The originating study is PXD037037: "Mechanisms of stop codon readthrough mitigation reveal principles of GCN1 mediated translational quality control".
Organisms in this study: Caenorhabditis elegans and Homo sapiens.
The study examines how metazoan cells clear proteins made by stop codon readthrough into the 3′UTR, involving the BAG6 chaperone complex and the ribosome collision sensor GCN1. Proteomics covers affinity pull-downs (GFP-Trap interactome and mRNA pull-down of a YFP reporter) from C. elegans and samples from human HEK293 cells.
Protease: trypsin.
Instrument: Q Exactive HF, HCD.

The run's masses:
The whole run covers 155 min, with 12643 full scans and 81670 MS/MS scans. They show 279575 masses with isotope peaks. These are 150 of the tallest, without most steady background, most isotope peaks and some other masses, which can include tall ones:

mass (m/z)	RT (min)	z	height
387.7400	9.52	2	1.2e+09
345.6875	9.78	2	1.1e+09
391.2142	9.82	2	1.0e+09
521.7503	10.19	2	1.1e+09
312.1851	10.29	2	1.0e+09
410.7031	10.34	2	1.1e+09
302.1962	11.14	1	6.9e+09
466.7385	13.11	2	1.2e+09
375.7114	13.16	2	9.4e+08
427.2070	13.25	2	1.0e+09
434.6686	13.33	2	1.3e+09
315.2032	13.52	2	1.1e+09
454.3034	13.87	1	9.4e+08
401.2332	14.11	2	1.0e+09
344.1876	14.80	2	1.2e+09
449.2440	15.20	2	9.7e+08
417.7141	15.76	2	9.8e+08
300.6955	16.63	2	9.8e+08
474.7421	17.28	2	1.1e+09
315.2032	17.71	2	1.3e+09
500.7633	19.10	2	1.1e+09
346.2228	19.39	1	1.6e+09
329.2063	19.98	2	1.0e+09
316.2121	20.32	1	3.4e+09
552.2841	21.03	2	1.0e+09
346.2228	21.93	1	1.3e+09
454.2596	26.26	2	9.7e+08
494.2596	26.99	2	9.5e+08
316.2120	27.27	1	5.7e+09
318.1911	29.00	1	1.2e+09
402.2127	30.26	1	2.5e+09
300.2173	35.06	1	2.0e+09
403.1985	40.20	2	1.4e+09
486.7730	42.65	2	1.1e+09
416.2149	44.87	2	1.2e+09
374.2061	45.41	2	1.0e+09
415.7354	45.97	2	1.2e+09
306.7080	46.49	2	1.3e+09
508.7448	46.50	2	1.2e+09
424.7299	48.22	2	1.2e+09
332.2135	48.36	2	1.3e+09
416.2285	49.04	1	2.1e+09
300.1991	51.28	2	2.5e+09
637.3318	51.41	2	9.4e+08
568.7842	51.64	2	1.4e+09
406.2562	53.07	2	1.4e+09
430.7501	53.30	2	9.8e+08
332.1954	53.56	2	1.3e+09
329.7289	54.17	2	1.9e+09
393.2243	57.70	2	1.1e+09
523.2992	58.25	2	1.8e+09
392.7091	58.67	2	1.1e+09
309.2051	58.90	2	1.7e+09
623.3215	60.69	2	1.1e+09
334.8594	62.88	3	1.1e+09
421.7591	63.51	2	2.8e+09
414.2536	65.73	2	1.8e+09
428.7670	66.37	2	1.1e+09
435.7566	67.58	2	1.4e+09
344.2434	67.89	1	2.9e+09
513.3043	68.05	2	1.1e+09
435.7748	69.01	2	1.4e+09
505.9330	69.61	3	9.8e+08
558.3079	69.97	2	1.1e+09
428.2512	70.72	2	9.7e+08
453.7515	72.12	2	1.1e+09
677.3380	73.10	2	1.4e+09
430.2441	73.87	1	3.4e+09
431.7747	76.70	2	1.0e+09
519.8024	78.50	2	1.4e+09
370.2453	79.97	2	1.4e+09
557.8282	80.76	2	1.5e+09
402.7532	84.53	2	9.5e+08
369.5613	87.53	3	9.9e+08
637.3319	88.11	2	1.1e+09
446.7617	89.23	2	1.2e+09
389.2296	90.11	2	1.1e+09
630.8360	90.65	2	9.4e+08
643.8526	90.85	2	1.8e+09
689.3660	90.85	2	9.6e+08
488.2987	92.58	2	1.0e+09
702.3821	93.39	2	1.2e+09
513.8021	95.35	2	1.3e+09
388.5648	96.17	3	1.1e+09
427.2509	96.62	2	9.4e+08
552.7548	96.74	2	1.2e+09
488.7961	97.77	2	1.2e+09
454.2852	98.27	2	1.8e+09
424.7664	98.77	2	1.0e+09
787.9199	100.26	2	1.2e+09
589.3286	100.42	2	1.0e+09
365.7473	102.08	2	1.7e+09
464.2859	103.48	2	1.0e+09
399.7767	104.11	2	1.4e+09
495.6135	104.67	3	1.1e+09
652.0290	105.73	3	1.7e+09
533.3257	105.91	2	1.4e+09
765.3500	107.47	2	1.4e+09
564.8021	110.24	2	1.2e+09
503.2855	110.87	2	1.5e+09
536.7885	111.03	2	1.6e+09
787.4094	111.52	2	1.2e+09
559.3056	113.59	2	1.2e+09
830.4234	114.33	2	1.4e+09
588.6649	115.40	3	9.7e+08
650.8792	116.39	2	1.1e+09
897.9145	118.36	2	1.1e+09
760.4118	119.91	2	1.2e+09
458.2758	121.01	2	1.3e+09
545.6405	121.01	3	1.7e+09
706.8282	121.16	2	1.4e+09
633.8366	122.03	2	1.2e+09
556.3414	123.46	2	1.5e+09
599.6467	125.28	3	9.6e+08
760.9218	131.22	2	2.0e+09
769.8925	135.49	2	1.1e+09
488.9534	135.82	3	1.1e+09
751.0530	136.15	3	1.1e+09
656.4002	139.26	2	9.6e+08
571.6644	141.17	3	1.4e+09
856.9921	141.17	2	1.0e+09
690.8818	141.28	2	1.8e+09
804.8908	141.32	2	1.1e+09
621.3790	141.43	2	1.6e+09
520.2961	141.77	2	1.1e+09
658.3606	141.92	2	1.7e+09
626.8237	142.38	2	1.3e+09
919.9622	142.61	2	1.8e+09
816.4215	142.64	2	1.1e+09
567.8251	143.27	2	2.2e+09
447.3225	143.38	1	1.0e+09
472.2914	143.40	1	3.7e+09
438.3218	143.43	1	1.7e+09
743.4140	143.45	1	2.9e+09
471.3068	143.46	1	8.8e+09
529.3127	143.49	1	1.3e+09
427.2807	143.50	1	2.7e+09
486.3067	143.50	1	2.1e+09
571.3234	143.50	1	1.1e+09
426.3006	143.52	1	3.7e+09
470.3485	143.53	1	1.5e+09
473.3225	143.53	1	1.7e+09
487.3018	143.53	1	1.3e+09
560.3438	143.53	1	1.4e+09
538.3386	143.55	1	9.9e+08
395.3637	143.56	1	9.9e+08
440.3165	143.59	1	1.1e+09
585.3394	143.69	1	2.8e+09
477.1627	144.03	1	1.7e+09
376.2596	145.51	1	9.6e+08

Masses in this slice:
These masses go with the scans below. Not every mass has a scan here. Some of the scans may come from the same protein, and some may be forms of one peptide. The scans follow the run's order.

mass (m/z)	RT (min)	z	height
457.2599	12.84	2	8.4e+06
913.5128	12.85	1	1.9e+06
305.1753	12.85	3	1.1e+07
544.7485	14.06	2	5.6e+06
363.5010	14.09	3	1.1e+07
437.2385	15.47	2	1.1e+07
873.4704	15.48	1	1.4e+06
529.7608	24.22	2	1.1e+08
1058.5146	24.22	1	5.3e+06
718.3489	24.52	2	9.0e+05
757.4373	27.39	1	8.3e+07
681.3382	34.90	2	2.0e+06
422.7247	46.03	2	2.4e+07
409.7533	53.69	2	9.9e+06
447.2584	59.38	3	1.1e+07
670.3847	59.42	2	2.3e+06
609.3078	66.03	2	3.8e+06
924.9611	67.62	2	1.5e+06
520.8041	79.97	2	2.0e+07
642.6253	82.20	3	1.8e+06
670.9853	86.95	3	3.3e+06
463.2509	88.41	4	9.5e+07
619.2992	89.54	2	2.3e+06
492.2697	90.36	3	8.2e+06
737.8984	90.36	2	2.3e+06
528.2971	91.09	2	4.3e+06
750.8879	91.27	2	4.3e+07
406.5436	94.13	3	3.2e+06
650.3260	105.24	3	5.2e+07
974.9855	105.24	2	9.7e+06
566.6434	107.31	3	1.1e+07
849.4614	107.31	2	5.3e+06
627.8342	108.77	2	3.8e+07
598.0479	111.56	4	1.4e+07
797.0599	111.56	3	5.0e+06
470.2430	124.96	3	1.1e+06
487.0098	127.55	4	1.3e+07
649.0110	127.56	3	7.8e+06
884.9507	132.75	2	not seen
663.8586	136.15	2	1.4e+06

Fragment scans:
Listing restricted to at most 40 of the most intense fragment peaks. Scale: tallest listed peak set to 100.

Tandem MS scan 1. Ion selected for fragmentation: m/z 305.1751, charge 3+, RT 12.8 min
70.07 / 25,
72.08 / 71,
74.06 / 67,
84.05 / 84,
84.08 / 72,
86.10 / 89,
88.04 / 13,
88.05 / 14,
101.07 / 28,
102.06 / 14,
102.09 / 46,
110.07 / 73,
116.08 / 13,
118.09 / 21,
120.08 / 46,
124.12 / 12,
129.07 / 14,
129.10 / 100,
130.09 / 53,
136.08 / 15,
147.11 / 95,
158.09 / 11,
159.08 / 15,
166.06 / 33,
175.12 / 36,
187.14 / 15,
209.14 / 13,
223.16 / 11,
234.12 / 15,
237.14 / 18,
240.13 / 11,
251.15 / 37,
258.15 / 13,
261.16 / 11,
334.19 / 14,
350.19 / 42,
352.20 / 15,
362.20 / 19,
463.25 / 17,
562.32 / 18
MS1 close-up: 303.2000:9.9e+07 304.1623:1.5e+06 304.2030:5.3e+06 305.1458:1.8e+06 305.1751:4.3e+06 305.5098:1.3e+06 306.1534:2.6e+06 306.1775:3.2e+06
Call: TIHVTSQK 0.98
Protein: Large ribosomal subunit protein mL52 (CELE_Y95D11A.1, Q9U1P7)
Fragment assignments:
- 72.08: immonium V
- 74.06: y1++
- 84.05: immonium Q-NH3
- 84.08: immonium K-NH3
- 86.10: immonium L/I
- 101.07: immonium Q
- 110.07: immonium H
- 129.10: y1-H2O+
- 130.09: y1-NH3+
- 147.11: y1+
- 187.14: a2+
- 209.14: internal HV-CO
- 223.16: internal IH-CO
- 237.14: internal HV
- 251.15: internal IH
- 258.15: y2-NH3+
- 334.19: b3-H2O+
- 350.19: y6++
- 352.20: b3+
- 362.20: y3+
- 463.25: y4+
- 562.32: y5+

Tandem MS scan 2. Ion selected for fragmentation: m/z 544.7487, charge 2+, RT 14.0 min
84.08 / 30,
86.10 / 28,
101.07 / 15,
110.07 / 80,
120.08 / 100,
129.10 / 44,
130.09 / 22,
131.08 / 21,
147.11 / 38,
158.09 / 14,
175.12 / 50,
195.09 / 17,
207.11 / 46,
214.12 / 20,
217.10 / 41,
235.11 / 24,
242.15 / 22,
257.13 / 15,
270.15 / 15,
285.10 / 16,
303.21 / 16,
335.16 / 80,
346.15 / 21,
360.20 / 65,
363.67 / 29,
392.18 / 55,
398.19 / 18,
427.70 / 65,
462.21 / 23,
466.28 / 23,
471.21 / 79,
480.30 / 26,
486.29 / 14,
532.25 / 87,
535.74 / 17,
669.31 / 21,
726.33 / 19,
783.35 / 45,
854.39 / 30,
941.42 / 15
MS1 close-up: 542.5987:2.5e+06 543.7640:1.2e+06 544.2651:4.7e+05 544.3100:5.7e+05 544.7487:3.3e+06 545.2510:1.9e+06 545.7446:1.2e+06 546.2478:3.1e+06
Call: FSAGGHGDGAGR 0.99
Protein: ATPase inhibitor mai-2, mitochondrial (mai-2, O44441)
Fragment assignments:
- 110.07: immonium H
- 120.08: immonium F
- 158.09: y1-NH3+
- 175.12: y1+
- 195.09: internal GH
- 207.11: a2+
- 217.10: b2-H2O+
- 235.11: b2+
- 335.16: y7++
- 360.20: y4+
- 363.67: y8++
- 392.18: y9++
- 427.70: y10++
- 462.21: y11-H2O++
- 471.21: y11++
- 532.25: y6+
- 535.74: prec-H2O++
- 669.31: y7+
- 726.33: y8+
- 783.35: y9+
- 854.39: y10+
- 941.42: y11+

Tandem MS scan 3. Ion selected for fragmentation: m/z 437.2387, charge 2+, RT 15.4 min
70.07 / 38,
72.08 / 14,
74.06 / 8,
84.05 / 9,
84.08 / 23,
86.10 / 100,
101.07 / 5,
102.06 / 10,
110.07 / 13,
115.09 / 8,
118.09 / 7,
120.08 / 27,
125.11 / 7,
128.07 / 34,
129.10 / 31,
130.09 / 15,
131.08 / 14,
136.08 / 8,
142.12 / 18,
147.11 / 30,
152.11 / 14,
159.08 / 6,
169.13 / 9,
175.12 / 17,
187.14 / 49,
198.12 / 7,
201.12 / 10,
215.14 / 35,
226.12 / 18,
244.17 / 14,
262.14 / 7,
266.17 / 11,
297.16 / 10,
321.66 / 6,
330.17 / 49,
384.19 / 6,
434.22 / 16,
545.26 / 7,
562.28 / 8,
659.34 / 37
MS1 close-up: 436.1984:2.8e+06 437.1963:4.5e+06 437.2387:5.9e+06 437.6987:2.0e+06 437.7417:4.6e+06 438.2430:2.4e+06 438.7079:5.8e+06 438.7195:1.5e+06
Call: LTPQASEK 0.95
Protein: DNA replication licensing factor mcm-5 (mcm-5, Q21902)
Fragment assignments:
- 70.07: immonium P
- 74.06: immonium T
- 84.05: immonium E-H2O
- 84.08: immonium K-NH3
- 86.10: immonium L/I
- 101.07: immonium Q
- 102.06: immonium E
- 129.10: y1-H2O+
- 130.09: y1-NH3+
- 131.08: internal AS-CO
- 147.11: y1+
- 159.08: internal AS
- 187.14: a2+
- 198.12: internal PQ-CO
- 215.14: b2+
- 226.12: internal PQ
- 297.16: internal PQA
- 321.66: y6-NH3++
- 330.17: y6++
- 384.19: internal PQAS
- 434.22: y4+
- 545.26: y5-NH3+
- 562.28: y5+
- 659.34: y6+

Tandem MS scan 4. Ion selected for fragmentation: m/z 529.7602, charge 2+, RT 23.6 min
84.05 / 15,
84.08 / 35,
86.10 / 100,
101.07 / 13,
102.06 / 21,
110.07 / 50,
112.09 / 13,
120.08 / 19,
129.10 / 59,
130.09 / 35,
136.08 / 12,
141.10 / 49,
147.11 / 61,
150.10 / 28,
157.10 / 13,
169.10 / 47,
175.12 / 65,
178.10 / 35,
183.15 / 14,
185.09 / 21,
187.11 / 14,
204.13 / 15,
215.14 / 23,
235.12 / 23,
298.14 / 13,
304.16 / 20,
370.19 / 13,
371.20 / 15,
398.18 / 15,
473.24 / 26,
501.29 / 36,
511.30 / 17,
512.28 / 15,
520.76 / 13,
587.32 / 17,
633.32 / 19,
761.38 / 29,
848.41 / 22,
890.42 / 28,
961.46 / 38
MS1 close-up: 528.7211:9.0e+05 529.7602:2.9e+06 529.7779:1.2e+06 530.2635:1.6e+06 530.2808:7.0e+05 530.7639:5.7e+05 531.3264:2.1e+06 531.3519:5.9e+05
Call: PAEQSIEER 0.99
Protein: U4/U6 small nuclear ribonucleoprotein Prp3 (prp-3, Q21486)
Fragment assignments:
- 84.05: immonium E-H2O
- 86.10: immonium L/I
- 101.07: immonium Q
- 102.06: immonium E
- 112.09: immonium R-NH3
- 141.10: a2+
- 169.10: b2+
- 175.12: y1+
- 298.14: b3+
- 304.16: y2+
- 520.76: prec-H2O++
- 633.32: y5+
- 761.38: y6+
- 890.42: y7+
- 961.46: y8+

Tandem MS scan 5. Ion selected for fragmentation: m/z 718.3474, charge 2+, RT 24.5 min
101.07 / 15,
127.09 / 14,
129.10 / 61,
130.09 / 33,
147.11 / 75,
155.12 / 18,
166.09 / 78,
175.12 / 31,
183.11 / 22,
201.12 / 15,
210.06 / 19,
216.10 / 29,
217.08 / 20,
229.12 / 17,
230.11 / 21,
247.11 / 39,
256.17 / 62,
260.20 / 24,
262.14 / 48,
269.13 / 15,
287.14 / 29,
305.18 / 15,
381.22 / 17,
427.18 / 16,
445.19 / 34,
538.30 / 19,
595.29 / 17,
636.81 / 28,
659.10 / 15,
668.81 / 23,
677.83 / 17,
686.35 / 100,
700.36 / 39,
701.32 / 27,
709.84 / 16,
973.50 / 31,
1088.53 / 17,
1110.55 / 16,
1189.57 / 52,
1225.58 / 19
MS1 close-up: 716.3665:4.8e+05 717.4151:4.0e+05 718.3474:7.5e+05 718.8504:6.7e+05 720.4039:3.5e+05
Call: VM[Oxidation]TDNAQRLEDK 0.99
Protein: DnaJ homolog subfamily B member 13 (dnj-13, Q20774)
Fragment assignments:
- 101.07: immonium Q
- 129.10: y1-H2O+
- 130.09: y1-NH3+
- 147.11: y1+
- 183.11: b2-CH4SO+
- 247.11: b2+
- 262.14: y2+
- 595.29: y10++
- 636.81: y11-CH4SO++
- 668.81: y11++
- 686.35: prec-CH4SO++
- 973.50: y8+
- 1088.53: y9+
- 1110.55: b10-CH4SO+
- 1189.57: y10+
- 1225.58: b11-CH4SO+

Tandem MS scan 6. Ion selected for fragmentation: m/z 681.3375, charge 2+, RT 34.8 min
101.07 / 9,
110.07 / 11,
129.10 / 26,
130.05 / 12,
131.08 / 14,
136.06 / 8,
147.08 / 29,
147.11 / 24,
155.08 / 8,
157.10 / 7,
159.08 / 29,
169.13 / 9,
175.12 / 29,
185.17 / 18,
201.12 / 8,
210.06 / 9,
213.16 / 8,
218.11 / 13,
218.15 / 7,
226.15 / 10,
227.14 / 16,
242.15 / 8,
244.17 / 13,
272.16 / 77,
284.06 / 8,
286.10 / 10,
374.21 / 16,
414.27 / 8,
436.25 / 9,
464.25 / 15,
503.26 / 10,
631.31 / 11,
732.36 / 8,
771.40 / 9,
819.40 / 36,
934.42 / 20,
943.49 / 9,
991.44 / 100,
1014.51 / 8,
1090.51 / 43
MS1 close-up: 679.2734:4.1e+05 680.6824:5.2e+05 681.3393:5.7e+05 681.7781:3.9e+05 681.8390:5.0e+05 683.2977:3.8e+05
Call: SAIVGDSTQEAQR 0.99
Protein: Structural maintenance of chromosomes protein 4 (smc-4, Q20060)
Fragment assignments:
- 101.07: immonium Q
- 129.10: internal VG-CO
- 131.08: a2+
- 157.10: internal VG
- 159.08: b2+
- 175.12: y1+
- 185.17: internal IV-CO
- 213.16: internal IV
- 244.17: a3+
- 272.16: b3+
- 374.21: y3+
- 503.26: y4+
- 631.31: y5+
- 732.36: y6+
- 819.40: y7+
- 934.42: y8+
- 991.44: y9+
- 1090.51: y10+

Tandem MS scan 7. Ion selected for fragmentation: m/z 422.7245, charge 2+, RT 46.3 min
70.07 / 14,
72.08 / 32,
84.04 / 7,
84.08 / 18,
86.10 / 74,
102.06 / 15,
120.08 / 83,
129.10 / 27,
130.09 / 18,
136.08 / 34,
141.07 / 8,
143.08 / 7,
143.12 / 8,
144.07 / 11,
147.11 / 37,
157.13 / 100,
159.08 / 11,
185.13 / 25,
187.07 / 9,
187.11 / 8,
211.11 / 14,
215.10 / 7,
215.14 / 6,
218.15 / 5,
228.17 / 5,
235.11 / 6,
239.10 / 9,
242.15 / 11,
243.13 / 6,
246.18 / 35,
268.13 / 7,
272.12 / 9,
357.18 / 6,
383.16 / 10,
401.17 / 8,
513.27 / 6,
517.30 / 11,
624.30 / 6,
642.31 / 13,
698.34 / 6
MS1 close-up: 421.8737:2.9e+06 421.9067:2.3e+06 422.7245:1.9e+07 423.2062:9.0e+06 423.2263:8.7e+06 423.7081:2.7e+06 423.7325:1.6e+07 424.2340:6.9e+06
Call: no confident match

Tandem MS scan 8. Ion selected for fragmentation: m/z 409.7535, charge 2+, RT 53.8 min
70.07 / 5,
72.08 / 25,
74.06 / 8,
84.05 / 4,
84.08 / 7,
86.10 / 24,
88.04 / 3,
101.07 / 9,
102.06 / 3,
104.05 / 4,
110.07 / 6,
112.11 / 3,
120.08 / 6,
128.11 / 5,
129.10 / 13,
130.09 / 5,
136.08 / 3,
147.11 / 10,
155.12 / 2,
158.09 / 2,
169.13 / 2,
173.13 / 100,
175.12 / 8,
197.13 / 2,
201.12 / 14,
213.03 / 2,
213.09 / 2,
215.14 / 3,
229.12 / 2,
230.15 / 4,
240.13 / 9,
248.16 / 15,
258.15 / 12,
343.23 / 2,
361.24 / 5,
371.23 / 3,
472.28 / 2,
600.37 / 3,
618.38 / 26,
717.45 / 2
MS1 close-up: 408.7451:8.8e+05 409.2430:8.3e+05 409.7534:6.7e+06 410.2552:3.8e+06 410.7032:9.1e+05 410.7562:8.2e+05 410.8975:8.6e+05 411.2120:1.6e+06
Call: TVGSLLTK 0.99
Protein: V-type proton ATPase subunit C (vha-11, Q9XXU9)
Fragment assignments:
- 72.08: immonium V
- 74.06: a1+
- 84.08: immonium K-NH3
- 86.10: immonium L/I
- 129.10: y1-H2O+
- 130.09: y1-NH3+
- 147.11: y1+
- 173.13: a2+
- 197.13: internal LT-H2O
- 201.12: b2+
- 215.14: internal LT
- 230.15: a3+
- 240.13: b3-H2O+
- 248.16: y2+
- 258.15: b3+
- 343.23: y3-H2O+
- 361.24: y3+
- 371.23: internal GSLL
- 600.37: y6-H2O+
- 618.38: y6+
- 717.45: y7+

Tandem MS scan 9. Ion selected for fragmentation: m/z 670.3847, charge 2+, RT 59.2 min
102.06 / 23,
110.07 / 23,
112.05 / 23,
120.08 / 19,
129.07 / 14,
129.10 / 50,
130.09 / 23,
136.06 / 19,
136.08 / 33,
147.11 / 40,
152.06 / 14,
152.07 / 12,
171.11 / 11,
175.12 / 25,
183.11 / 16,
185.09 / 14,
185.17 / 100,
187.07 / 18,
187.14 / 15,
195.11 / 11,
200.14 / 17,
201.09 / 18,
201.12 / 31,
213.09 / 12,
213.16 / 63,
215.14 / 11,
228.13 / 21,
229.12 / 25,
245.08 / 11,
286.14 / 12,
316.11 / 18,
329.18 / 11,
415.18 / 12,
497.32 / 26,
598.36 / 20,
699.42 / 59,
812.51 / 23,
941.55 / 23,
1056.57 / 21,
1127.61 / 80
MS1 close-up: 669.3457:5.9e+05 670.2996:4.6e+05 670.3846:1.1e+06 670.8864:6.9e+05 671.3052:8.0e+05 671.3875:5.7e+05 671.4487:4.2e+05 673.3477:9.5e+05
Call: IVADEITTPRPK 0.99
Protein: DNA replication licensing factor mcm-5 (mcm-5, Q21902)
Fragment assignments:
- 102.06: immonium E
- 129.10: y1-H2O+
- 130.09: y1-NH3+
- 147.11: y1+
- 171.11: internal VA
- 185.17: a2+
- 187.07: internal AD
- 187.14: internal IT-CO
- 213.16: b2+
- 215.14: internal IT
- 245.08: internal DE
- 286.14: internal VAD
- 316.11: internal ADE
- 415.18: internal VADE
- 497.32: y4+
- 598.36: y5+
- 699.42: y6+
- 812.51: y7+
- 941.55: y8+
- 1056.57: y9+
- 1127.61: y10+

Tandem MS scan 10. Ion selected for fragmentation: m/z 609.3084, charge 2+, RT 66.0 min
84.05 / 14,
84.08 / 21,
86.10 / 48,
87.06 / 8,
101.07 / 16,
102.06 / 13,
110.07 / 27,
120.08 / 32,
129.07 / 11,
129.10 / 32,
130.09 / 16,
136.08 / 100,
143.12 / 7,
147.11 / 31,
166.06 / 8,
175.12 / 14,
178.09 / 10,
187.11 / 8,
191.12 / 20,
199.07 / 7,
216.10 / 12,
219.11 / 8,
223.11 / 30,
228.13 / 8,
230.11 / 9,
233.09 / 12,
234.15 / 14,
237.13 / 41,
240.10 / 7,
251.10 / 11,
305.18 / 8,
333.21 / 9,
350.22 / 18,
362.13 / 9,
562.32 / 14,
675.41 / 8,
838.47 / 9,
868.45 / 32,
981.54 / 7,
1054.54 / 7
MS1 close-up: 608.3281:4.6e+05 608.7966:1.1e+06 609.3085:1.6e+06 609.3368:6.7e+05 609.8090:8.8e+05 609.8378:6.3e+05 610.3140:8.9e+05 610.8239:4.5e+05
Call: YSEYLTQVSK 0.99
Protein: Filaggrin-like (CELE_F40F8.5, H2L2A2)
Fragment assignments:
- 84.05: immonium E-H2O
- 84.08: immonium K-NH3
- 86.10: immonium L/I
- 101.07: immonium Q
- 102.06: immonium E
- 129.10: y1-H2O+
- 130.09: y1-NH3+
- 136.08: immonium Y
- 147.11: y1+
- 187.11: internal VS
- 223.11: a2+
- 228.13: internal QV
- 230.11: internal TQ
- 233.09: b2-H2O+
- 234.15: y2+
- 251.10: b2+
- 333.21: y3+
- 362.13: b3-H2O+
- 562.32: y5+
- 675.41: y6+
- 838.47: y7+
- 1054.54: y9+

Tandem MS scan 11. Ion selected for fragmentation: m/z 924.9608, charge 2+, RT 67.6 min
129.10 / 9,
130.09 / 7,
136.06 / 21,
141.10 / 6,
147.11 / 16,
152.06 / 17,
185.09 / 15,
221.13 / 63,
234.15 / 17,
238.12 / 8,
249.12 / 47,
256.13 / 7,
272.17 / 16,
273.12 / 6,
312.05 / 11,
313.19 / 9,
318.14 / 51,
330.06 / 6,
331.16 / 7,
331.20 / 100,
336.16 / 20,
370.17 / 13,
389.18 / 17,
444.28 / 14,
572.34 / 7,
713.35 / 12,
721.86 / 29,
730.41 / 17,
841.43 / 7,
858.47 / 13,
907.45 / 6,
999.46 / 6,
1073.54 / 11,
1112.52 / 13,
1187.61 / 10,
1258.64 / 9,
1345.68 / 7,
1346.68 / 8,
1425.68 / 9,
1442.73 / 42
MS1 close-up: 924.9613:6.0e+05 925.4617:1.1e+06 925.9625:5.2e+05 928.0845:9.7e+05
Call: TFSAPSANSQQGTQLPSK 0.99
Protein: Tropomodulin (unc-94, O01479)
Fragment assignments:
- 129.10: y1-H2O+
- 130.09: y1-NH3+
- 147.11: y1+
- 185.09: internal PS
- 221.13: a2+
- 234.15: y2+
- 238.12: internal SAP-H2O
- 249.12: b2+
- 256.13: internal SAP
- 273.12: internal SAN
- 313.19: y3-H2O+
- 318.14: b3-H2O+
- 331.20: y3+
- 336.16: b3+
- 370.17: internal PSAN
- 389.18: b4-H2O+
- 444.28: y4+
- 572.34: y5+
- 713.35: y14-NH3++
- 721.86: y14++
- 730.41: y7+
- 858.47: y8+
- 1187.61: y11+
- 1258.64: y12+
- 1345.68: y13+
- 1346.68: y13+ isotope
- 1442.73: y14+

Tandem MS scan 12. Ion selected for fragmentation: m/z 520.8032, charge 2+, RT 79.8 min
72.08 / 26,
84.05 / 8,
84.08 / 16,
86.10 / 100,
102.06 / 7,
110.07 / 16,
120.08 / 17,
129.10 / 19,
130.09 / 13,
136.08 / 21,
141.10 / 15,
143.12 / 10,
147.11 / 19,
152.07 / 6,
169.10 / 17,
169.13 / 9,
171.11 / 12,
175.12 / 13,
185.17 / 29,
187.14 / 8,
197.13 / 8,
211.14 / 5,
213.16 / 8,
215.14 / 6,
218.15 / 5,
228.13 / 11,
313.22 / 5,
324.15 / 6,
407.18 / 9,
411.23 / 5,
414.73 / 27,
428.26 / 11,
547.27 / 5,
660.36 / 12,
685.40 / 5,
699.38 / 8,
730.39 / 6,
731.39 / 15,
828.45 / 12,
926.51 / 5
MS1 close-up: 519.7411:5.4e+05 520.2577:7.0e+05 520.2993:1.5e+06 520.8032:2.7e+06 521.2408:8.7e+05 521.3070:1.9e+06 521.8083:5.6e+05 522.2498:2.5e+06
Call: VLPALEEAAK 0.99
Protein: DNA replication licensing factor mcm-5 (mcm-5, Q21902)
Fragment assignments:
- 72.08: immonium V
- 84.05: immonium E-H2O
- 84.08: immonium K-NH3
- 86.10: immonium L/I
- 102.06: immonium E
- 129.10: y1-H2O+
- 130.09: y1-NH3+
- 141.10: internal PA-CO
- 147.11: y1+
- 169.10: internal PA
- 185.17: a2+
- 211.14: internal LP
- 213.16: b2+
- 218.15: y2+
- 414.73: y8++
- 547.27: y5+
- 660.36: y6+
- 731.39: y7+
- 828.45: y8+

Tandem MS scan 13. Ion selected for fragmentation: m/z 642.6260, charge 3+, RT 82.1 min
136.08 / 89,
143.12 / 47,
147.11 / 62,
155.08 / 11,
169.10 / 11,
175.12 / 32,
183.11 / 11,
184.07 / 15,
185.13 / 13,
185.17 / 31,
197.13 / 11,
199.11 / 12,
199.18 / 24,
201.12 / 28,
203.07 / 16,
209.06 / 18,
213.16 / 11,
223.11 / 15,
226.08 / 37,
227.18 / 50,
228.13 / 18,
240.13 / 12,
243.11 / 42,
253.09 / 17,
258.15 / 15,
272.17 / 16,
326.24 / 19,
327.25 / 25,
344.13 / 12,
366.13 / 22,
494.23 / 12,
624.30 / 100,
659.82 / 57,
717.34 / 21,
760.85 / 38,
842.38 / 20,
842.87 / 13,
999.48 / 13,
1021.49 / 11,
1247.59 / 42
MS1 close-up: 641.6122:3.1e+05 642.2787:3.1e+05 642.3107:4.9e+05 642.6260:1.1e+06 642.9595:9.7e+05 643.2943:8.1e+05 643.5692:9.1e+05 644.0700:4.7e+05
Call: NQYSDAPEEIREMSEK 0.99
Protein: LiPid Depleted (lpd-2, Q8IG68)
Fragment assignments:
- 136.08: immonium Y
- 147.11: y1+
- 169.10: internal AP
- 203.07: internal SD
- 226.08: b2-NH3+
- 243.11: b2+
- 258.15: y2-H2O+
- 366.13: internal YSD
- 494.23: y4+
- 624.30: y10++
- 659.82: y11++
- 717.34: y12++
- 760.85: y13++
- 842.38: y14++
- 1021.49: y8+
- 1247.59: y10+

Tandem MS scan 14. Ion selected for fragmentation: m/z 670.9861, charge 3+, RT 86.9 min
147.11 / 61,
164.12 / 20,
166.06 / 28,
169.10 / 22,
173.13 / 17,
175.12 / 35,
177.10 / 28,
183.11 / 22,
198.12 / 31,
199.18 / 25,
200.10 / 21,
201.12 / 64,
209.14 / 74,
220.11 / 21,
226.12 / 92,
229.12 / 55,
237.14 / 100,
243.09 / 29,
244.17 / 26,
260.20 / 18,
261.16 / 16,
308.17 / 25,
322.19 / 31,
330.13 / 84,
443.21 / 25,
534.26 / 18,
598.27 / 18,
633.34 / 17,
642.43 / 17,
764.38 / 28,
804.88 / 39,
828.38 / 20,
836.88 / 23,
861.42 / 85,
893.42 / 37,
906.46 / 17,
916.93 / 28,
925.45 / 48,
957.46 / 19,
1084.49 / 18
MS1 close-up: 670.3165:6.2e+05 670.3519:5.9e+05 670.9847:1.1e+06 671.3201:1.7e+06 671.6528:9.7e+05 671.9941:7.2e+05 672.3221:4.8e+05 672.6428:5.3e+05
Call: PQISSRDDGQVMVM[Oxidation]EFR 0.95 / PQISSRDDGQVM[Oxidation]VMEFR 0.05
Protein: Disorganized muscle protein 1 (dim-1, Q18066)
Fragment assignments, taking the likeliest candidate:
- 175.12: y1+
- 198.12: a2+
- 226.12: b2+
- 322.19: y2+
- 598.27: y4+
- 764.38: y6-CH4SO+
- 804.88: y14-CH4SO++
- 828.38: y6+
- 836.88: y14++
- 861.42: y15-CH4SO++
- 893.42: y15++
- 925.45: y16-CH4SO++
- 957.46: y16++
- 1084.49: b10+

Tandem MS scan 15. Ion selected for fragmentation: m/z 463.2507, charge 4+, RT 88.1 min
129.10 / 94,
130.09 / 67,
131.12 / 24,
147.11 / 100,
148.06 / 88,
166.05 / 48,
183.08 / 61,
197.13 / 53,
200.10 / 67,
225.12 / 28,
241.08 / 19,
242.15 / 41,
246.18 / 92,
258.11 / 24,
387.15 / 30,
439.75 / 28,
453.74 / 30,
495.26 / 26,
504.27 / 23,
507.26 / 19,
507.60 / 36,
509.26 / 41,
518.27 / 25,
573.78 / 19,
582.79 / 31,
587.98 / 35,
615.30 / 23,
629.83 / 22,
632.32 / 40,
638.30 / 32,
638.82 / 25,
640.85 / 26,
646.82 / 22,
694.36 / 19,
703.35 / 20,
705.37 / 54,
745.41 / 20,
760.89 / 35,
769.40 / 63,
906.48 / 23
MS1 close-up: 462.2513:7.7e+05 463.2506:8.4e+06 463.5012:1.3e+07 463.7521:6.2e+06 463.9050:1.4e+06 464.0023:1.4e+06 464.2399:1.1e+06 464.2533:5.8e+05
Call: AQLQELREHIQEEVK 0.99
Protein: ATPase inhibitor mai-2, mitochondrial (mai-2, O44441)
Fragment assignments:
- 129.10: y1-H2O+
- 130.09: y1-NH3+
- 147.11: y1+
- 183.08: b2-NH3+
- 200.10: b2+
- 242.15: internal QL
- 246.18: y2+
- 258.11: internal QE
- 387.15: internal QEE
- 504.27: y4+
- 615.30: y5-NH3+
- 632.32: y5+
- 640.85: y10++
- 705.37: y11++
- 745.41: y6+
- 760.89: y12-NH3++
- 769.40: y12++

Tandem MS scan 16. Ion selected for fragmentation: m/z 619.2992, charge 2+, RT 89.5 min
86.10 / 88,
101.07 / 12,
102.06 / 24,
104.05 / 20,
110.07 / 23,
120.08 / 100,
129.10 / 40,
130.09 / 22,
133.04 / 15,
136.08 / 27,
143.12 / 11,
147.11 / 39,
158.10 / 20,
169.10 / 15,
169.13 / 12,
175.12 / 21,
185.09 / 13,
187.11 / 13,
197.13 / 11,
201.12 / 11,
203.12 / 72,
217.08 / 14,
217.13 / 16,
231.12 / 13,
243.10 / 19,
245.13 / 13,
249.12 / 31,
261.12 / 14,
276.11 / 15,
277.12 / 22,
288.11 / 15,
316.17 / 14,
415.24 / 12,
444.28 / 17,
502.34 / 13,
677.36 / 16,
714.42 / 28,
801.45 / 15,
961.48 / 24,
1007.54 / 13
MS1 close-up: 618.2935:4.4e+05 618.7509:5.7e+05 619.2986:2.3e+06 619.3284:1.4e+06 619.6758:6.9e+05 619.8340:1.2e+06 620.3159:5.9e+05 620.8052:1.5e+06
Call: FEC[Carbamidomethyl]SPDTILR 0.99
Protein: Filaggrin-like (CELE_F40F8.5, H2L2A2)
Fragment assignments:
- 86.10: immonium L/I
- 102.06: immonium E
- 120.08: immonium F
- 133.04: immonium C(cam)
- 175.12: y1+
- 249.12: a2+
- 277.12: b2+
- 502.34: y4+
- 714.42: y6+
- 801.45: y7+
- 961.48: y8+

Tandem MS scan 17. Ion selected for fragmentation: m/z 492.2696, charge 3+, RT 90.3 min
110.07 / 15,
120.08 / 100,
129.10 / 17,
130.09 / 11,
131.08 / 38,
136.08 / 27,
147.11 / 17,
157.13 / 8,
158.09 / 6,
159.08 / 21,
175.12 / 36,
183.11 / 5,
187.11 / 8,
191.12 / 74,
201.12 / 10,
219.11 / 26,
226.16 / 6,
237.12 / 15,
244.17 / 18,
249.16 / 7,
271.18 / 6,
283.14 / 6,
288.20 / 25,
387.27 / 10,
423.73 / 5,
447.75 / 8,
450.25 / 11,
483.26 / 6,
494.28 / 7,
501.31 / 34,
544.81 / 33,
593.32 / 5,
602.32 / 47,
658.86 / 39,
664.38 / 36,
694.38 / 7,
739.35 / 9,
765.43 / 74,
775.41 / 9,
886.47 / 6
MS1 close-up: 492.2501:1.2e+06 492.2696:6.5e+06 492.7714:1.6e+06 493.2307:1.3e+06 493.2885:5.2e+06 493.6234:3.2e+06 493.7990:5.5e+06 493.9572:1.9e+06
Call: SALDTSRVEEVIR 0.99
Protein: Protein CLASP-2 (cls-2, P32744)
Fragment assignments:
- 131.08: a2+
- 158.09: y1-NH3+
- 159.08: b2+
- 175.12: y1+
- 244.17: a3+
- 271.18: y2-NH3+
- 288.20: y2+
- 387.27: y3+
- 494.28: y8++
- 544.81: y9++
- 593.32: y10-H2O++
- 602.32: y10++
- 658.86: y11++
- 694.38: y12++

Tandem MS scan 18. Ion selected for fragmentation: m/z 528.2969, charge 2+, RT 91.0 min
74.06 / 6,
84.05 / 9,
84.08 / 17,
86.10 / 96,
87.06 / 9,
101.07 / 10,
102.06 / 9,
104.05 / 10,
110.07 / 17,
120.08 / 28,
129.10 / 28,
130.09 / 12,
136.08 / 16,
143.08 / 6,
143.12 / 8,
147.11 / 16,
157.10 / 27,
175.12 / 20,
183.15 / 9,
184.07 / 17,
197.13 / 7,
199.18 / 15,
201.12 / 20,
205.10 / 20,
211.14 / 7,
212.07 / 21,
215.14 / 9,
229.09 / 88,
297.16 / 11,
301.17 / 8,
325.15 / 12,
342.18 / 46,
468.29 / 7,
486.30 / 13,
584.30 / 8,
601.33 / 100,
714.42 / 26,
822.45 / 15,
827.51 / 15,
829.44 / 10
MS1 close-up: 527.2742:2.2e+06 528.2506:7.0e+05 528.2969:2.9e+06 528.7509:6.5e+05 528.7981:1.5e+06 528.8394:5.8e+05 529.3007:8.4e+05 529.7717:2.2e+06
Call: NNLLPLTRD 0.90
Protein: Uncharacterized protein T28D9.4 (T28D9.4, Q10023)
Fragment assignments:
- 74.06: immonium T
- 86.10: immonium L/I
- 87.06: a1+
- 183.15: internal LP-CO
- 197.13: internal LT-H2O
- 211.14: internal LP
- 212.07: b2-NH3+
- 215.14: internal LT
- 229.09: b2+
- 301.17: y5++
- 325.15: b3-NH3+
- 342.18: b3+
- 468.29: internal PLTR
- 584.30: y5-NH3+
- 601.33: y5+
- 714.42: y6+
- 827.51: y7+

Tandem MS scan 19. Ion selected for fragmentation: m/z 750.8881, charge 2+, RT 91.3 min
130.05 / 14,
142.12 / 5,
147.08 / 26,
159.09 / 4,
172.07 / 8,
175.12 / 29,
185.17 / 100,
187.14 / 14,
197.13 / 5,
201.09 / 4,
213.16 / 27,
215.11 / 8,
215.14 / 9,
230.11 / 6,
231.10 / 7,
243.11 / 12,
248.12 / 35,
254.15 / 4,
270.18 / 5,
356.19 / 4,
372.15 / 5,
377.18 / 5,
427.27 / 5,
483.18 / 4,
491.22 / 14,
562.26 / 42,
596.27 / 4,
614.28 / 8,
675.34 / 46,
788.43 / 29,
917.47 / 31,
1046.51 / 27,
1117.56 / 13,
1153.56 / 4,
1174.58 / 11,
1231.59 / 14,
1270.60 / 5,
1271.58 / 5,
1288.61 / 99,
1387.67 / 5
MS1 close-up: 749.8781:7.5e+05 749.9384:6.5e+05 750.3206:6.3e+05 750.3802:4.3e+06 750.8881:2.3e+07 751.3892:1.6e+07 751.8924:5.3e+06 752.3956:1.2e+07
Call: LVGGGAEEIIANSDR 0.99
Protein: Disorganized muscle protein 1 (dim-1, Q18066)
Fragment assignments:
- 172.07: internal GGG
- 175.12: y1+
- 185.17: a2+
- 201.09: internal AE
- 213.16: b2+
- 243.11: internal GGGA
- 270.18: b3+
- 377.18: y3+
- 491.22: y4+
- 562.26: y5+
- 675.34: y6+
- 788.43: y7+
- 917.47: y8+
- 1046.51: y9+
- 1117.56: y10+
- 1231.59: y12+
- 1270.60: y13-H2O+
- 1271.58: y13-NH3+
- 1288.61: y13+
- 1387.67: y14+

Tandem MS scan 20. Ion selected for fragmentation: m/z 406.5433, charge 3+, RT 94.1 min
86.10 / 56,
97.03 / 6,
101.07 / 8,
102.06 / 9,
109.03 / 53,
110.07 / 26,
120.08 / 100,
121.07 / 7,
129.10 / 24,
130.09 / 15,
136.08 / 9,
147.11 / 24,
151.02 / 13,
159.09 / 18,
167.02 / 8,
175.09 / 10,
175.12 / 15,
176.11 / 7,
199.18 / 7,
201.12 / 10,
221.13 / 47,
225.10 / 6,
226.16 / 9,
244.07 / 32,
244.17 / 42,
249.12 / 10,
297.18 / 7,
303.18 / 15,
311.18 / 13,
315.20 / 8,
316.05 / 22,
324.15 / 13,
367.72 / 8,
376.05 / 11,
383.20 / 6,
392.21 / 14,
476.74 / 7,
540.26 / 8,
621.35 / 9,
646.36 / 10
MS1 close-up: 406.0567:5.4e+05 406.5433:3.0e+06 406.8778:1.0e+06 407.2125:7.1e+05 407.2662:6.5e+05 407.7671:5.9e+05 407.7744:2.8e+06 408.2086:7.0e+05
Call: TFWHSIMAPK 0.99
Protein: Mitochondrial Ribosomal Protein, Large (mrpl-53, Q7YX52)
Fragment assignments:
- 86.10: immonium L/I
- 110.07: immonium H
- 120.08: immonium F
- 129.10: y1-H2O+
- 130.09: y1-NH3+
- 147.11: y1+
- 159.09: immonium W
- 201.12: internal SI
- 221.13: a2+
- 225.10: internal HS
- 226.16: y2-H2O+
- 244.17: y2+
- 249.12: b2+
- 315.20: y3+
- 324.15: internal WH
- 383.20: y7-H2O++
- 392.21: y7++
- 476.74: y8-NH3++
- 646.36: y6+

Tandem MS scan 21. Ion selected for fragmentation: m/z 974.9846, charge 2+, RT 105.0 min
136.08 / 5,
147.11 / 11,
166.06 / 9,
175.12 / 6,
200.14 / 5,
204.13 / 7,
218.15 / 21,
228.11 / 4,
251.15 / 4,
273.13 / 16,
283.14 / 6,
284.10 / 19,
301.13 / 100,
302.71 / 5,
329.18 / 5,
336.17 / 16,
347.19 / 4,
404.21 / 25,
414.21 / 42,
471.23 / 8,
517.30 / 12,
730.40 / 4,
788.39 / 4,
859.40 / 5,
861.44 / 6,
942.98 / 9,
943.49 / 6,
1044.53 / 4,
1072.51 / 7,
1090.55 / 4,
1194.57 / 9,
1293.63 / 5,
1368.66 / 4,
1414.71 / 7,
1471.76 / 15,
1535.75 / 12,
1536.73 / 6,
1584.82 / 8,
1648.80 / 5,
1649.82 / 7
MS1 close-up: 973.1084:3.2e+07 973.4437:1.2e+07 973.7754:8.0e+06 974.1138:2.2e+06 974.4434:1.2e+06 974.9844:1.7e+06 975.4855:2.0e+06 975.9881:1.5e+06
Call: YHLGPYQNVM[Oxidation]NVIGEAK 0.99
Protein: GyrI-like small molecule binding domain-containing protein (CELE_T24H7.9, Q7JPE4)
Fragment assignments:
- 136.08: immonium Y
- 147.11: y1+
- 200.14: y2-H2O+
- 218.15: y2+
- 251.15: internal HL
- 273.13: a2+
- 301.13: b2+
- 329.18: y3-H2O+
- 347.19: y3+
- 404.21: y4+
- 414.21: b3+
- 471.23: b4+
- 517.30: y5+
- 730.40: y7+
- 859.40: b7+
- 1044.53: a9+
- 1072.51: b9+
- 1090.55: y10+
- 1471.76: y14-CH4SO+
- 1535.75: y14+

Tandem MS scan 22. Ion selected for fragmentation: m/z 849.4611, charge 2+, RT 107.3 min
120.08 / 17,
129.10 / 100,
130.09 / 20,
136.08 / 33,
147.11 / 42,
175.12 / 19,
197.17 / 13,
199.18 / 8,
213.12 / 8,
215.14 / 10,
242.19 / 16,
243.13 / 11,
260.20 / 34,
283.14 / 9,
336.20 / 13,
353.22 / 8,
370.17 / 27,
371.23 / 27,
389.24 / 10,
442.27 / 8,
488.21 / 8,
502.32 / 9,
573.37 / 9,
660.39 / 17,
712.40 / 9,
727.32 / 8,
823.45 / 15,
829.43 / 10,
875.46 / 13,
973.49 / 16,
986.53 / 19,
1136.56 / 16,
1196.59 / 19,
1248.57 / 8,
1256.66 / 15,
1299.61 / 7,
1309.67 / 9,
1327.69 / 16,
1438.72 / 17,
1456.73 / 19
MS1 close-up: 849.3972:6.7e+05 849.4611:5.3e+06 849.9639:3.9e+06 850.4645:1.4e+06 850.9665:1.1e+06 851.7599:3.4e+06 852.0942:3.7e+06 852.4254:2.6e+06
Call: KLEAGNVYYSALEIK 0.99
Protein: Disorganized muscle protein 1 (dim-1, Q18066)
Fragment assignments:
- 129.10: y1-H2O+
- 130.09: y1-NH3+
- 136.08: immonium Y
- 147.11: y1+
- 215.14: internal LE-CO
- 242.19: b2+
- 243.13: internal LE
- 260.20: y2+
- 353.22: b3-H2O+
- 371.23: b3+
- 389.24: y3+
- 442.27: b4+
- 502.32: y4+
- 573.37: y5+
- 660.39: y6+
- 712.40: b7+
- 823.45: y7+
- 875.46: b8+
- 986.53: y8+
- 1196.59: b11+
- 1256.66: y11+
- 1309.67: b12+
- 1327.69: y12+
- 1438.72: b13+
- 1456.73: y13+

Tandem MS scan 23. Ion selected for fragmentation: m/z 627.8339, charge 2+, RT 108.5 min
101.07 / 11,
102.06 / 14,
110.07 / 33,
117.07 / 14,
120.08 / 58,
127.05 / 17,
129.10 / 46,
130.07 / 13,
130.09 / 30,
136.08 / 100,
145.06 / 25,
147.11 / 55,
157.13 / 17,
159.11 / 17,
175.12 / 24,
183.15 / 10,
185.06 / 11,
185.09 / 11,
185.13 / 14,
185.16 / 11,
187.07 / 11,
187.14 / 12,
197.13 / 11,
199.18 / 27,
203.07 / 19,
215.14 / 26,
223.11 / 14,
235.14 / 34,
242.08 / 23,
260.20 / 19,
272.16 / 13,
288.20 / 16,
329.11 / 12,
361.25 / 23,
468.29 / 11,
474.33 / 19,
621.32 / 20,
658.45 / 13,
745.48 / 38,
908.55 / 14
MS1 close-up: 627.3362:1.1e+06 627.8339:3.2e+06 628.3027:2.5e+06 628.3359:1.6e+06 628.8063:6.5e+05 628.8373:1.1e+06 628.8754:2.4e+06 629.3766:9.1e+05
Call: GSDSYSAILTIK 0.99
Protein: Disorganized muscle protein 1 (dim-1, Q18066)
Fragment assignments:
- 117.07: a2+
- 127.05: b2-H2O+
- 129.10: y1-H2O+
- 130.09: y1-NH3+
- 136.08: immonium Y
- 145.06: b2+
- 147.11: y1+
- 157.13: internal AI-CO
- 185.06: internal SD-H2O
- 185.13: internal AI
- 187.14: internal LT-CO
- 197.13: internal LT-H2O
- 203.07: internal SD
- 215.14: internal LT
- 242.08: b3-H2O+
- 260.20: y2+
- 272.16: internal SAI
- 329.11: b4-H2O+
- 361.25: y3+
- 474.33: y4+
- 658.45: y6+
- 745.48: y7+
- 908.55: y8+

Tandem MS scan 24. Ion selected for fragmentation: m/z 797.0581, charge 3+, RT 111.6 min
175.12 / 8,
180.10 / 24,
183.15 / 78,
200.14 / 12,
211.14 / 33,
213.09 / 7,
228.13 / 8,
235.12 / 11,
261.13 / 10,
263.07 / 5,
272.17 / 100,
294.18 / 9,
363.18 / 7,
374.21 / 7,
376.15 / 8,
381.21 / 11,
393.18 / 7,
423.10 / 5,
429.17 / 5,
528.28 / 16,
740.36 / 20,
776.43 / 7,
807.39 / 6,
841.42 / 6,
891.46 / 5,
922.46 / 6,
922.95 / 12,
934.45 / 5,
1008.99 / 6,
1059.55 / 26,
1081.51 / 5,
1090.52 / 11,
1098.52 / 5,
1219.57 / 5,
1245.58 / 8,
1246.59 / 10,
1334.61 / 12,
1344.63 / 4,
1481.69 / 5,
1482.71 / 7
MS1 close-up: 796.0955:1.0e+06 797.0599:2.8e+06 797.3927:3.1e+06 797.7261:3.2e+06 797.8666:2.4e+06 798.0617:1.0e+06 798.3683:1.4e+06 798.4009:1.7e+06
Call: PIYTAPHQHVFEQTPDFSFK 0.99
Protein: Large ribosomal subunit protein mL52 (CELE_Y95D11A.1, Q9U1P7)
Fragment assignments:
- 183.15: a2+
- 211.14: b2+
- 213.09: internal PD
- 235.12: internal PH
- 294.18: y2+
- 363.18: internal PHQ
- 374.21: b3+
- 381.21: y3+
- 528.28: y4+
- 740.36: y6+
- 841.42: y7+
- 1081.51: y18-NH3++
- 1098.52: y9+
- 1245.58: y10+
- 1246.59: y10+ isotope

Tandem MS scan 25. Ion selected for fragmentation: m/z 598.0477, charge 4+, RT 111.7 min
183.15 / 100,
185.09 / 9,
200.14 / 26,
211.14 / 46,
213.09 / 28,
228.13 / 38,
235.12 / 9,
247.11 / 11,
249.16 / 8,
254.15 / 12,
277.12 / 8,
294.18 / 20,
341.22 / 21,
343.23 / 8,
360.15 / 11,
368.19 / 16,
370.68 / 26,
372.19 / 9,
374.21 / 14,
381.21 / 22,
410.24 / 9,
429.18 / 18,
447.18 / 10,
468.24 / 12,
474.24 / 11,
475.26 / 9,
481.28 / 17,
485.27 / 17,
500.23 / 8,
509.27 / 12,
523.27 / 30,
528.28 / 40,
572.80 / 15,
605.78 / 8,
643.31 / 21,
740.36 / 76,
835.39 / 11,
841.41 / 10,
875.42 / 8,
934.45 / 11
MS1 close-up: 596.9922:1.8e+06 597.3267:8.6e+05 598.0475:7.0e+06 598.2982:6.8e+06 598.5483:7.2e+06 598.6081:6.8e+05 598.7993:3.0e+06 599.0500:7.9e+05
The same neutral mass as scan 24, at another charge and at about the same time. Recurring here: that scan's b2+, b3+, y2+, y3+, y4+, y6+ and y7+.
Call: PIYTAPHQHVFEQTPDFSFK 0.99
Protein: Large ribosomal subunit protein mL52 (CELE_Y95D11A.1, Q9U1P7)
Fragment assignments:
- 183.15: a2+
- 185.09: internal PD-CO
- 211.14: b2+
- 213.09: internal PD
- 277.12: internal FE
- 294.18: y2+
- 360.15: internal PDF
- 370.68: y6++
- 374.21: b3+
- 381.21: y3+
- 474.24: b12+++
- 475.26: b4+
- 523.27: b9++
- 528.28: y4+
- 572.80: b10++
- 643.31: y5+
- 740.36: y6+
- 841.41: y7+

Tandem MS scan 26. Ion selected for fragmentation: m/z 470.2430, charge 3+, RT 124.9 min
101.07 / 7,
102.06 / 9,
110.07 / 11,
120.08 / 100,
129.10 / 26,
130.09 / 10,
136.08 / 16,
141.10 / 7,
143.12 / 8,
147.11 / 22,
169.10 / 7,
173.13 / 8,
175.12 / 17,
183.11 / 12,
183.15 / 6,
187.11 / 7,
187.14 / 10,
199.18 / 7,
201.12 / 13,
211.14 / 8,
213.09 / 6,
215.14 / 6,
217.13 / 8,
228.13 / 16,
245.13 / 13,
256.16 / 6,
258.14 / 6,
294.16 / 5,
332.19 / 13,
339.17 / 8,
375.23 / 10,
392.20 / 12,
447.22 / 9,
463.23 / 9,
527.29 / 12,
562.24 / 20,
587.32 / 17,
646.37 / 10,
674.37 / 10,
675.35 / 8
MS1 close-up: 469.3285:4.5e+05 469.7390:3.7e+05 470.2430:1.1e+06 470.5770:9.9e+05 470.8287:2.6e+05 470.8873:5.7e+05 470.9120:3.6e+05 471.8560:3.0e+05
Call: APFFVATLDDGQK 0.99
Protein: Mitochondrial Ribosomal Protein, Large (mrpl-53, Q7YX52)
Fragment assignments:
- 101.07: immonium Q
- 120.08: immonium F
- 129.10: y1-H2O+
- 130.09: y1-NH3+
- 141.10: a2+
- 147.11: y1+
- 169.10: b2+
- 258.14: y2-NH3+
- 332.19: y3+
- 392.20: internal PFF
- 447.22: y4+
- 463.23: b4+

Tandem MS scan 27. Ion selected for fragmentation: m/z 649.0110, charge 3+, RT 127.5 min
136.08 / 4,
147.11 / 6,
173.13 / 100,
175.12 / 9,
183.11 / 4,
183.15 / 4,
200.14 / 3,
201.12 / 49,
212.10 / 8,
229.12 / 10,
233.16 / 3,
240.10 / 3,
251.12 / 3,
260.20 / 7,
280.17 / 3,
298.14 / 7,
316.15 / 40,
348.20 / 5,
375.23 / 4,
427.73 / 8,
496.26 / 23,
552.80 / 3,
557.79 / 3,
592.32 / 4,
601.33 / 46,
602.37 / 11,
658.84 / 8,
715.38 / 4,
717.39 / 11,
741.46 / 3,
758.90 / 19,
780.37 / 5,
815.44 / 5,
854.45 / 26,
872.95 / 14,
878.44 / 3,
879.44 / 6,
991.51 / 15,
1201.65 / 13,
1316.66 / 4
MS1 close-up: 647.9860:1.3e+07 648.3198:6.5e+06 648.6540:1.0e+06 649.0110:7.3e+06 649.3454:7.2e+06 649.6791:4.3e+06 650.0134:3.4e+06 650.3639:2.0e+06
Call: SIDISLDPLHHDNLSIR 0.99
Protein: Mitochondrial Ribosomal Protein, Large (mrpl-53, Q7YX52)
Fragment assignments:
- 173.13: a2+
- 175.12: y1+
- 183.11: b2-H2O+
- 201.12: b2+
- 229.12: internal ID
- 298.14: b3-H2O+
- 316.15: b3+
- 348.20: internal PLH
- 427.73: y7++
- 496.26: y8++
- 552.80: y9++
- 592.32: y10-H2O++
- 601.33: y10++
- 602.37: y5+
- 658.84: y11++
- 715.38: y12++
- 717.39: y6+
- 758.90: y13++
- 815.44: y14++
- 854.45: y7+
- 872.95: y15++
- 991.51: y8+
- 1201.65: y10+
- 1316.66: y11+

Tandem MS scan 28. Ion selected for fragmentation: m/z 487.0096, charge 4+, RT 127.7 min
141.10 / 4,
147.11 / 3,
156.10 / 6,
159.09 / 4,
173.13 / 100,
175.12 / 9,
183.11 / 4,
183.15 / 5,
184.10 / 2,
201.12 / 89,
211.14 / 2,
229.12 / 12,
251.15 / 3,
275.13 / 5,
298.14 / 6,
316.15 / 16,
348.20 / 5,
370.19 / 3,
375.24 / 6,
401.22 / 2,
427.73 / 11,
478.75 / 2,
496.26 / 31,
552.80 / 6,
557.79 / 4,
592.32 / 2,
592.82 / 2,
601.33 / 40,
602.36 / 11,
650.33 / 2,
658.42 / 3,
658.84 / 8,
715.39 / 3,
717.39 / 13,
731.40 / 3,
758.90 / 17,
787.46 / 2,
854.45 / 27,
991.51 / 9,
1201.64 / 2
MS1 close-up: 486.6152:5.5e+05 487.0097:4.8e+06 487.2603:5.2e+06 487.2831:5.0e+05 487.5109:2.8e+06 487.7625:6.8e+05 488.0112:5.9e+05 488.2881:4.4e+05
The same neutral mass as scan 27, at another charge and at about the same time. Shared peaks include that scan's y7++, y8+, y8++, y9++, y10+, y10++, y11++ and y13++.
Call: SIDISLDPLHHDNLSIR 0.99
Protein: Mitochondrial Ribosomal Protein, Large (mrpl-53, Q7YX52)
Fragment assignments:
- 173.13: a2+
- 175.12: y1+
- 183.11: b2-H2O+
- 183.15: internal PL-CO
- 201.12: b2+
- 211.14: internal PL
- 229.12: internal ID
- 251.15: internal LH
- 275.13: internal HH
- 298.14: b3-H2O+
- 316.15: b3+
- 348.20: internal PLH
- 375.24: y3+
- 401.22: y10+++
- 427.73: y7++
- 496.26: y8++
- 552.80: y9++
- 592.32: y10-H2O++
- 592.82: y10-NH3++
- 601.33: y10++
- 602.36: y5+
- 650.33: y11-NH3++
- 658.84: y11++
- 717.39: y6+
- 758.90: y13++
- 854.45: y7+
- 991.51: y8+
- 1201.64: y10+

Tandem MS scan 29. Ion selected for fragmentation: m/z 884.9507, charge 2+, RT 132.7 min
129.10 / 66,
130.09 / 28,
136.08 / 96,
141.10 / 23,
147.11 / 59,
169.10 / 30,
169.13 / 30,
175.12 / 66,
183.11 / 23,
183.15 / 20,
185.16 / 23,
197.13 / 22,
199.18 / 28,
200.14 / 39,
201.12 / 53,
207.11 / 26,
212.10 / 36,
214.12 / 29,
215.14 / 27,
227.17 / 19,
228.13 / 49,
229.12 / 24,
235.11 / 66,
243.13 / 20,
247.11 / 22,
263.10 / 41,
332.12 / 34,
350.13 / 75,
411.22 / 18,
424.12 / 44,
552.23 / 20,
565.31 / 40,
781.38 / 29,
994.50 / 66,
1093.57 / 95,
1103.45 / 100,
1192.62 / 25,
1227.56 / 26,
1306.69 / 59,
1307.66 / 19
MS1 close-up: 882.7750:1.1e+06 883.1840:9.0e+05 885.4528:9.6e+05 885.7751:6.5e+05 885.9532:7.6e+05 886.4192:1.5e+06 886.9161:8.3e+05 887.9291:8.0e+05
Call: YADINVVNVTDNYIR 0.99
Protein: E3 ubiquitin-protein ligase E3D (CELE_Y71H2AM.3, Q2AAC0)
Fragment assignments:
- 136.08: immonium Y
- 175.12: y1+
- 183.11: internal VT-H2O
- 200.14: internal IN-CO
- 201.12: internal VT
- 207.11: a2+
- 214.12: internal NV
- 228.13: internal IN
- 229.12: internal DI
- 235.11: b2+
- 332.12: b3-H2O+
- 350.13: b3+
- 565.31: y4+
- 781.38: y6+
- 994.50: y8+
- 1093.57: y9+
- 1192.62: y10+
- 1306.69: y11+

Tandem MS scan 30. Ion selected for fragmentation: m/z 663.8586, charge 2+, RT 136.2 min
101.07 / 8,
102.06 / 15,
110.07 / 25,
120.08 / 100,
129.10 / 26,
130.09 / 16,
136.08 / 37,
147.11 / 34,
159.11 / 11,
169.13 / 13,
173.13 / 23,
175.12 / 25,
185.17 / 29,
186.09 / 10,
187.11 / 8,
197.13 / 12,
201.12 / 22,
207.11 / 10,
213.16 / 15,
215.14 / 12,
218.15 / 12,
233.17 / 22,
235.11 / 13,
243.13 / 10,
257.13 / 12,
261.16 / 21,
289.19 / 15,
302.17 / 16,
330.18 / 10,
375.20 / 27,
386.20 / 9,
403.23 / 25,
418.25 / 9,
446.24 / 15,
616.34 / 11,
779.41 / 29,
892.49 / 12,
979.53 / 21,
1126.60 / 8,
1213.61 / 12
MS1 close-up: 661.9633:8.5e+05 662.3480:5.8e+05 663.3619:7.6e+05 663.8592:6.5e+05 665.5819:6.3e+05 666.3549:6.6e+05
Call: ISFSLYQDVVR 0.99
Protein: Apoptosis regulator ced-9 (ced-9, P41958)
Fragment assignments:
- 101.07: immonium Q
- 120.08: immonium F
- 136.08: immonium Y
- 173.13: a2+
- 175.12: y1+
- 201.12: b2+
- 207.11: internal SF-CO
- 235.11: internal SF
- 330.18: b3-H2O+
- 616.34: y5+
- 779.41: y6+
- 892.49: y7+
- 979.53: y8+
- 1126.60: y9+
- 1213.61: y10+

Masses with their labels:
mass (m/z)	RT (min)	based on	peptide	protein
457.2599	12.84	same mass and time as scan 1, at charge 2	TIHVTSQK	Large ribosomal subunit protein mL52 (Q9U1P7)
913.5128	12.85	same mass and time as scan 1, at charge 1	TIHVTSQK	Large ribosomal subunit protein mL52 (Q9U1P7)
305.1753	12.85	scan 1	TIHVTSQK	Large ribosomal subunit protein mL52 (Q9U1P7)
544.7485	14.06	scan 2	FSAGGHGDGAGR	mai-2
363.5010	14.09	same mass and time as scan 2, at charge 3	FSAGGHGDGAGR	mai-2
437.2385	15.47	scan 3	LTPQASEK	mcm-5
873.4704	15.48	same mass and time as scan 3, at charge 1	LTPQASEK	mcm-5
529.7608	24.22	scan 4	PAEQSIEER	prp-3
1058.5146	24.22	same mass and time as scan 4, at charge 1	PAEQSIEER	prp-3
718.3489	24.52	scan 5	VM[Oxidation]TDNAQRLEDK	dnj-13
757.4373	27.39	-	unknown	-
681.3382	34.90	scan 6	SAIVGDSTQEAQR	smc-4
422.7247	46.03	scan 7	unknown	-
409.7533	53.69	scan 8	TVGSLLTK	vha-11
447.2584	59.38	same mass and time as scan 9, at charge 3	IVADEITTPRPK	mcm-5
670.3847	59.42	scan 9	IVADEITTPRPK	mcm-5
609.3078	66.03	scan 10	YSEYLTQVSK	Filaggrin-like (H2L2A2)
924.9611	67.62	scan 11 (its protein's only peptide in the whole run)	TFSAPSANSQQGTQLPSK	unc-94 (rests on one peptide)
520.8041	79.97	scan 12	VLPALEEAAK	mcm-5
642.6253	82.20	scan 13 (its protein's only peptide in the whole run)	NQYSDAPEEIREMSEK	lpd-2 (rests on one peptide)
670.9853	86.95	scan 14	PQISSRDDGQVMVM[Oxidation]EFR (site uncertain)	dim-1
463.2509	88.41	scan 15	AQLQELREHIQEEVK	mai-2
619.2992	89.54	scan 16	FEC[Carbamidomethyl]SPDTILR	Filaggrin-like (H2L2A2)
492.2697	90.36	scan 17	SALDTSRVEEVIR	cls-2
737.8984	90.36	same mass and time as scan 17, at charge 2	SALDTSRVEEVIR	cls-2
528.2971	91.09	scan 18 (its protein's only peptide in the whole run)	NNLLPLTRD	T28D9.4 (rests on one peptide)
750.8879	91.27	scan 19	LVGGGAEEIIANSDR	dim-1
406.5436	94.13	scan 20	TFWHSIMAPK	mrpl-53
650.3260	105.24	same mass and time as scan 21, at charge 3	YHLGPYQNVM[Oxidation]NVIGEAK	GyrI-like small molecule binding domain-containing protein (Q7JPE4)
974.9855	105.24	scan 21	YHLGPYQNVM[Oxidation]NVIGEAK	GyrI-like small molecule binding domain-containing protein (Q7JPE4)
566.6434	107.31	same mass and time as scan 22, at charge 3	KLEAGNVYYSALEIK	dim-1
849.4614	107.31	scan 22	KLEAGNVYYSALEIK	dim-1
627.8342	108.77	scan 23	GSDSYSAILTIK	dim-1
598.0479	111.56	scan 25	PIYTAPHQHVFEQTPDFSFK	Large ribosomal subunit protein mL52 (Q9U1P7)
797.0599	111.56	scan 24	PIYTAPHQHVFEQTPDFSFK	Large ribosomal subunit protein mL52 (Q9U1P7)
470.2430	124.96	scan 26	APFFVATLDDGQK	mrpl-53
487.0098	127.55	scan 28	SIDISLDPLHHDNLSIR	mrpl-53
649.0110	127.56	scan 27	SIDISLDPLHHDNLSIR	mrpl-53
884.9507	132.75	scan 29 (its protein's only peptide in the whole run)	YADINVVNVTDNYIR	E3 ubiquitin-protein ligase E3D (Q2AAC0) (rests on one peptide)
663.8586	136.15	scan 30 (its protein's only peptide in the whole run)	ISFSLYQDVVR	ced-9 (rests on one peptide)

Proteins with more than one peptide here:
- Scans 1, 24 and 25: 2 peptides of Large ribosomal subunit protein mL52 (CELE_Y95D11A.1, Q9U1P7). These scans cover residues 57-76 and 80-87 of its 144 residues.
- Scans 2 and 15: 2 peptides of ATPase inhibitor mai-2, mitochondrial (mai-2, O44441). These scans cover residues 18-29 and 62-76 of its 109 residues.
- Scans 3, 9 and 12: 3 peptides of DNA replication licensing factor mcm-5 (mcm-5, Q21902). These scans cover residues 95-116 and 594-601 of its 759 residues.
- Scans 10 and 16: 2 peptides of Filaggrin-like (CELE_F40F8.5, H2L2A2). These scans cover residues 19-28 and 434-443 of its 448 residues.
- Scans 14, 19, 22 and 23: 4 peptides of Disorganized muscle protein 1 (dim-1, Q18066). These scans cover residues 376-387, 428-444, 458-472 and 478-492 of its 640 residues.
- Scans 20, 26, 27 and 28: 3 peptides of Mitochondrial Ribosomal Protein, Large (mrpl-53, Q7YX52). These scans cover residues 34-60 and 80-92 of its 129 residues.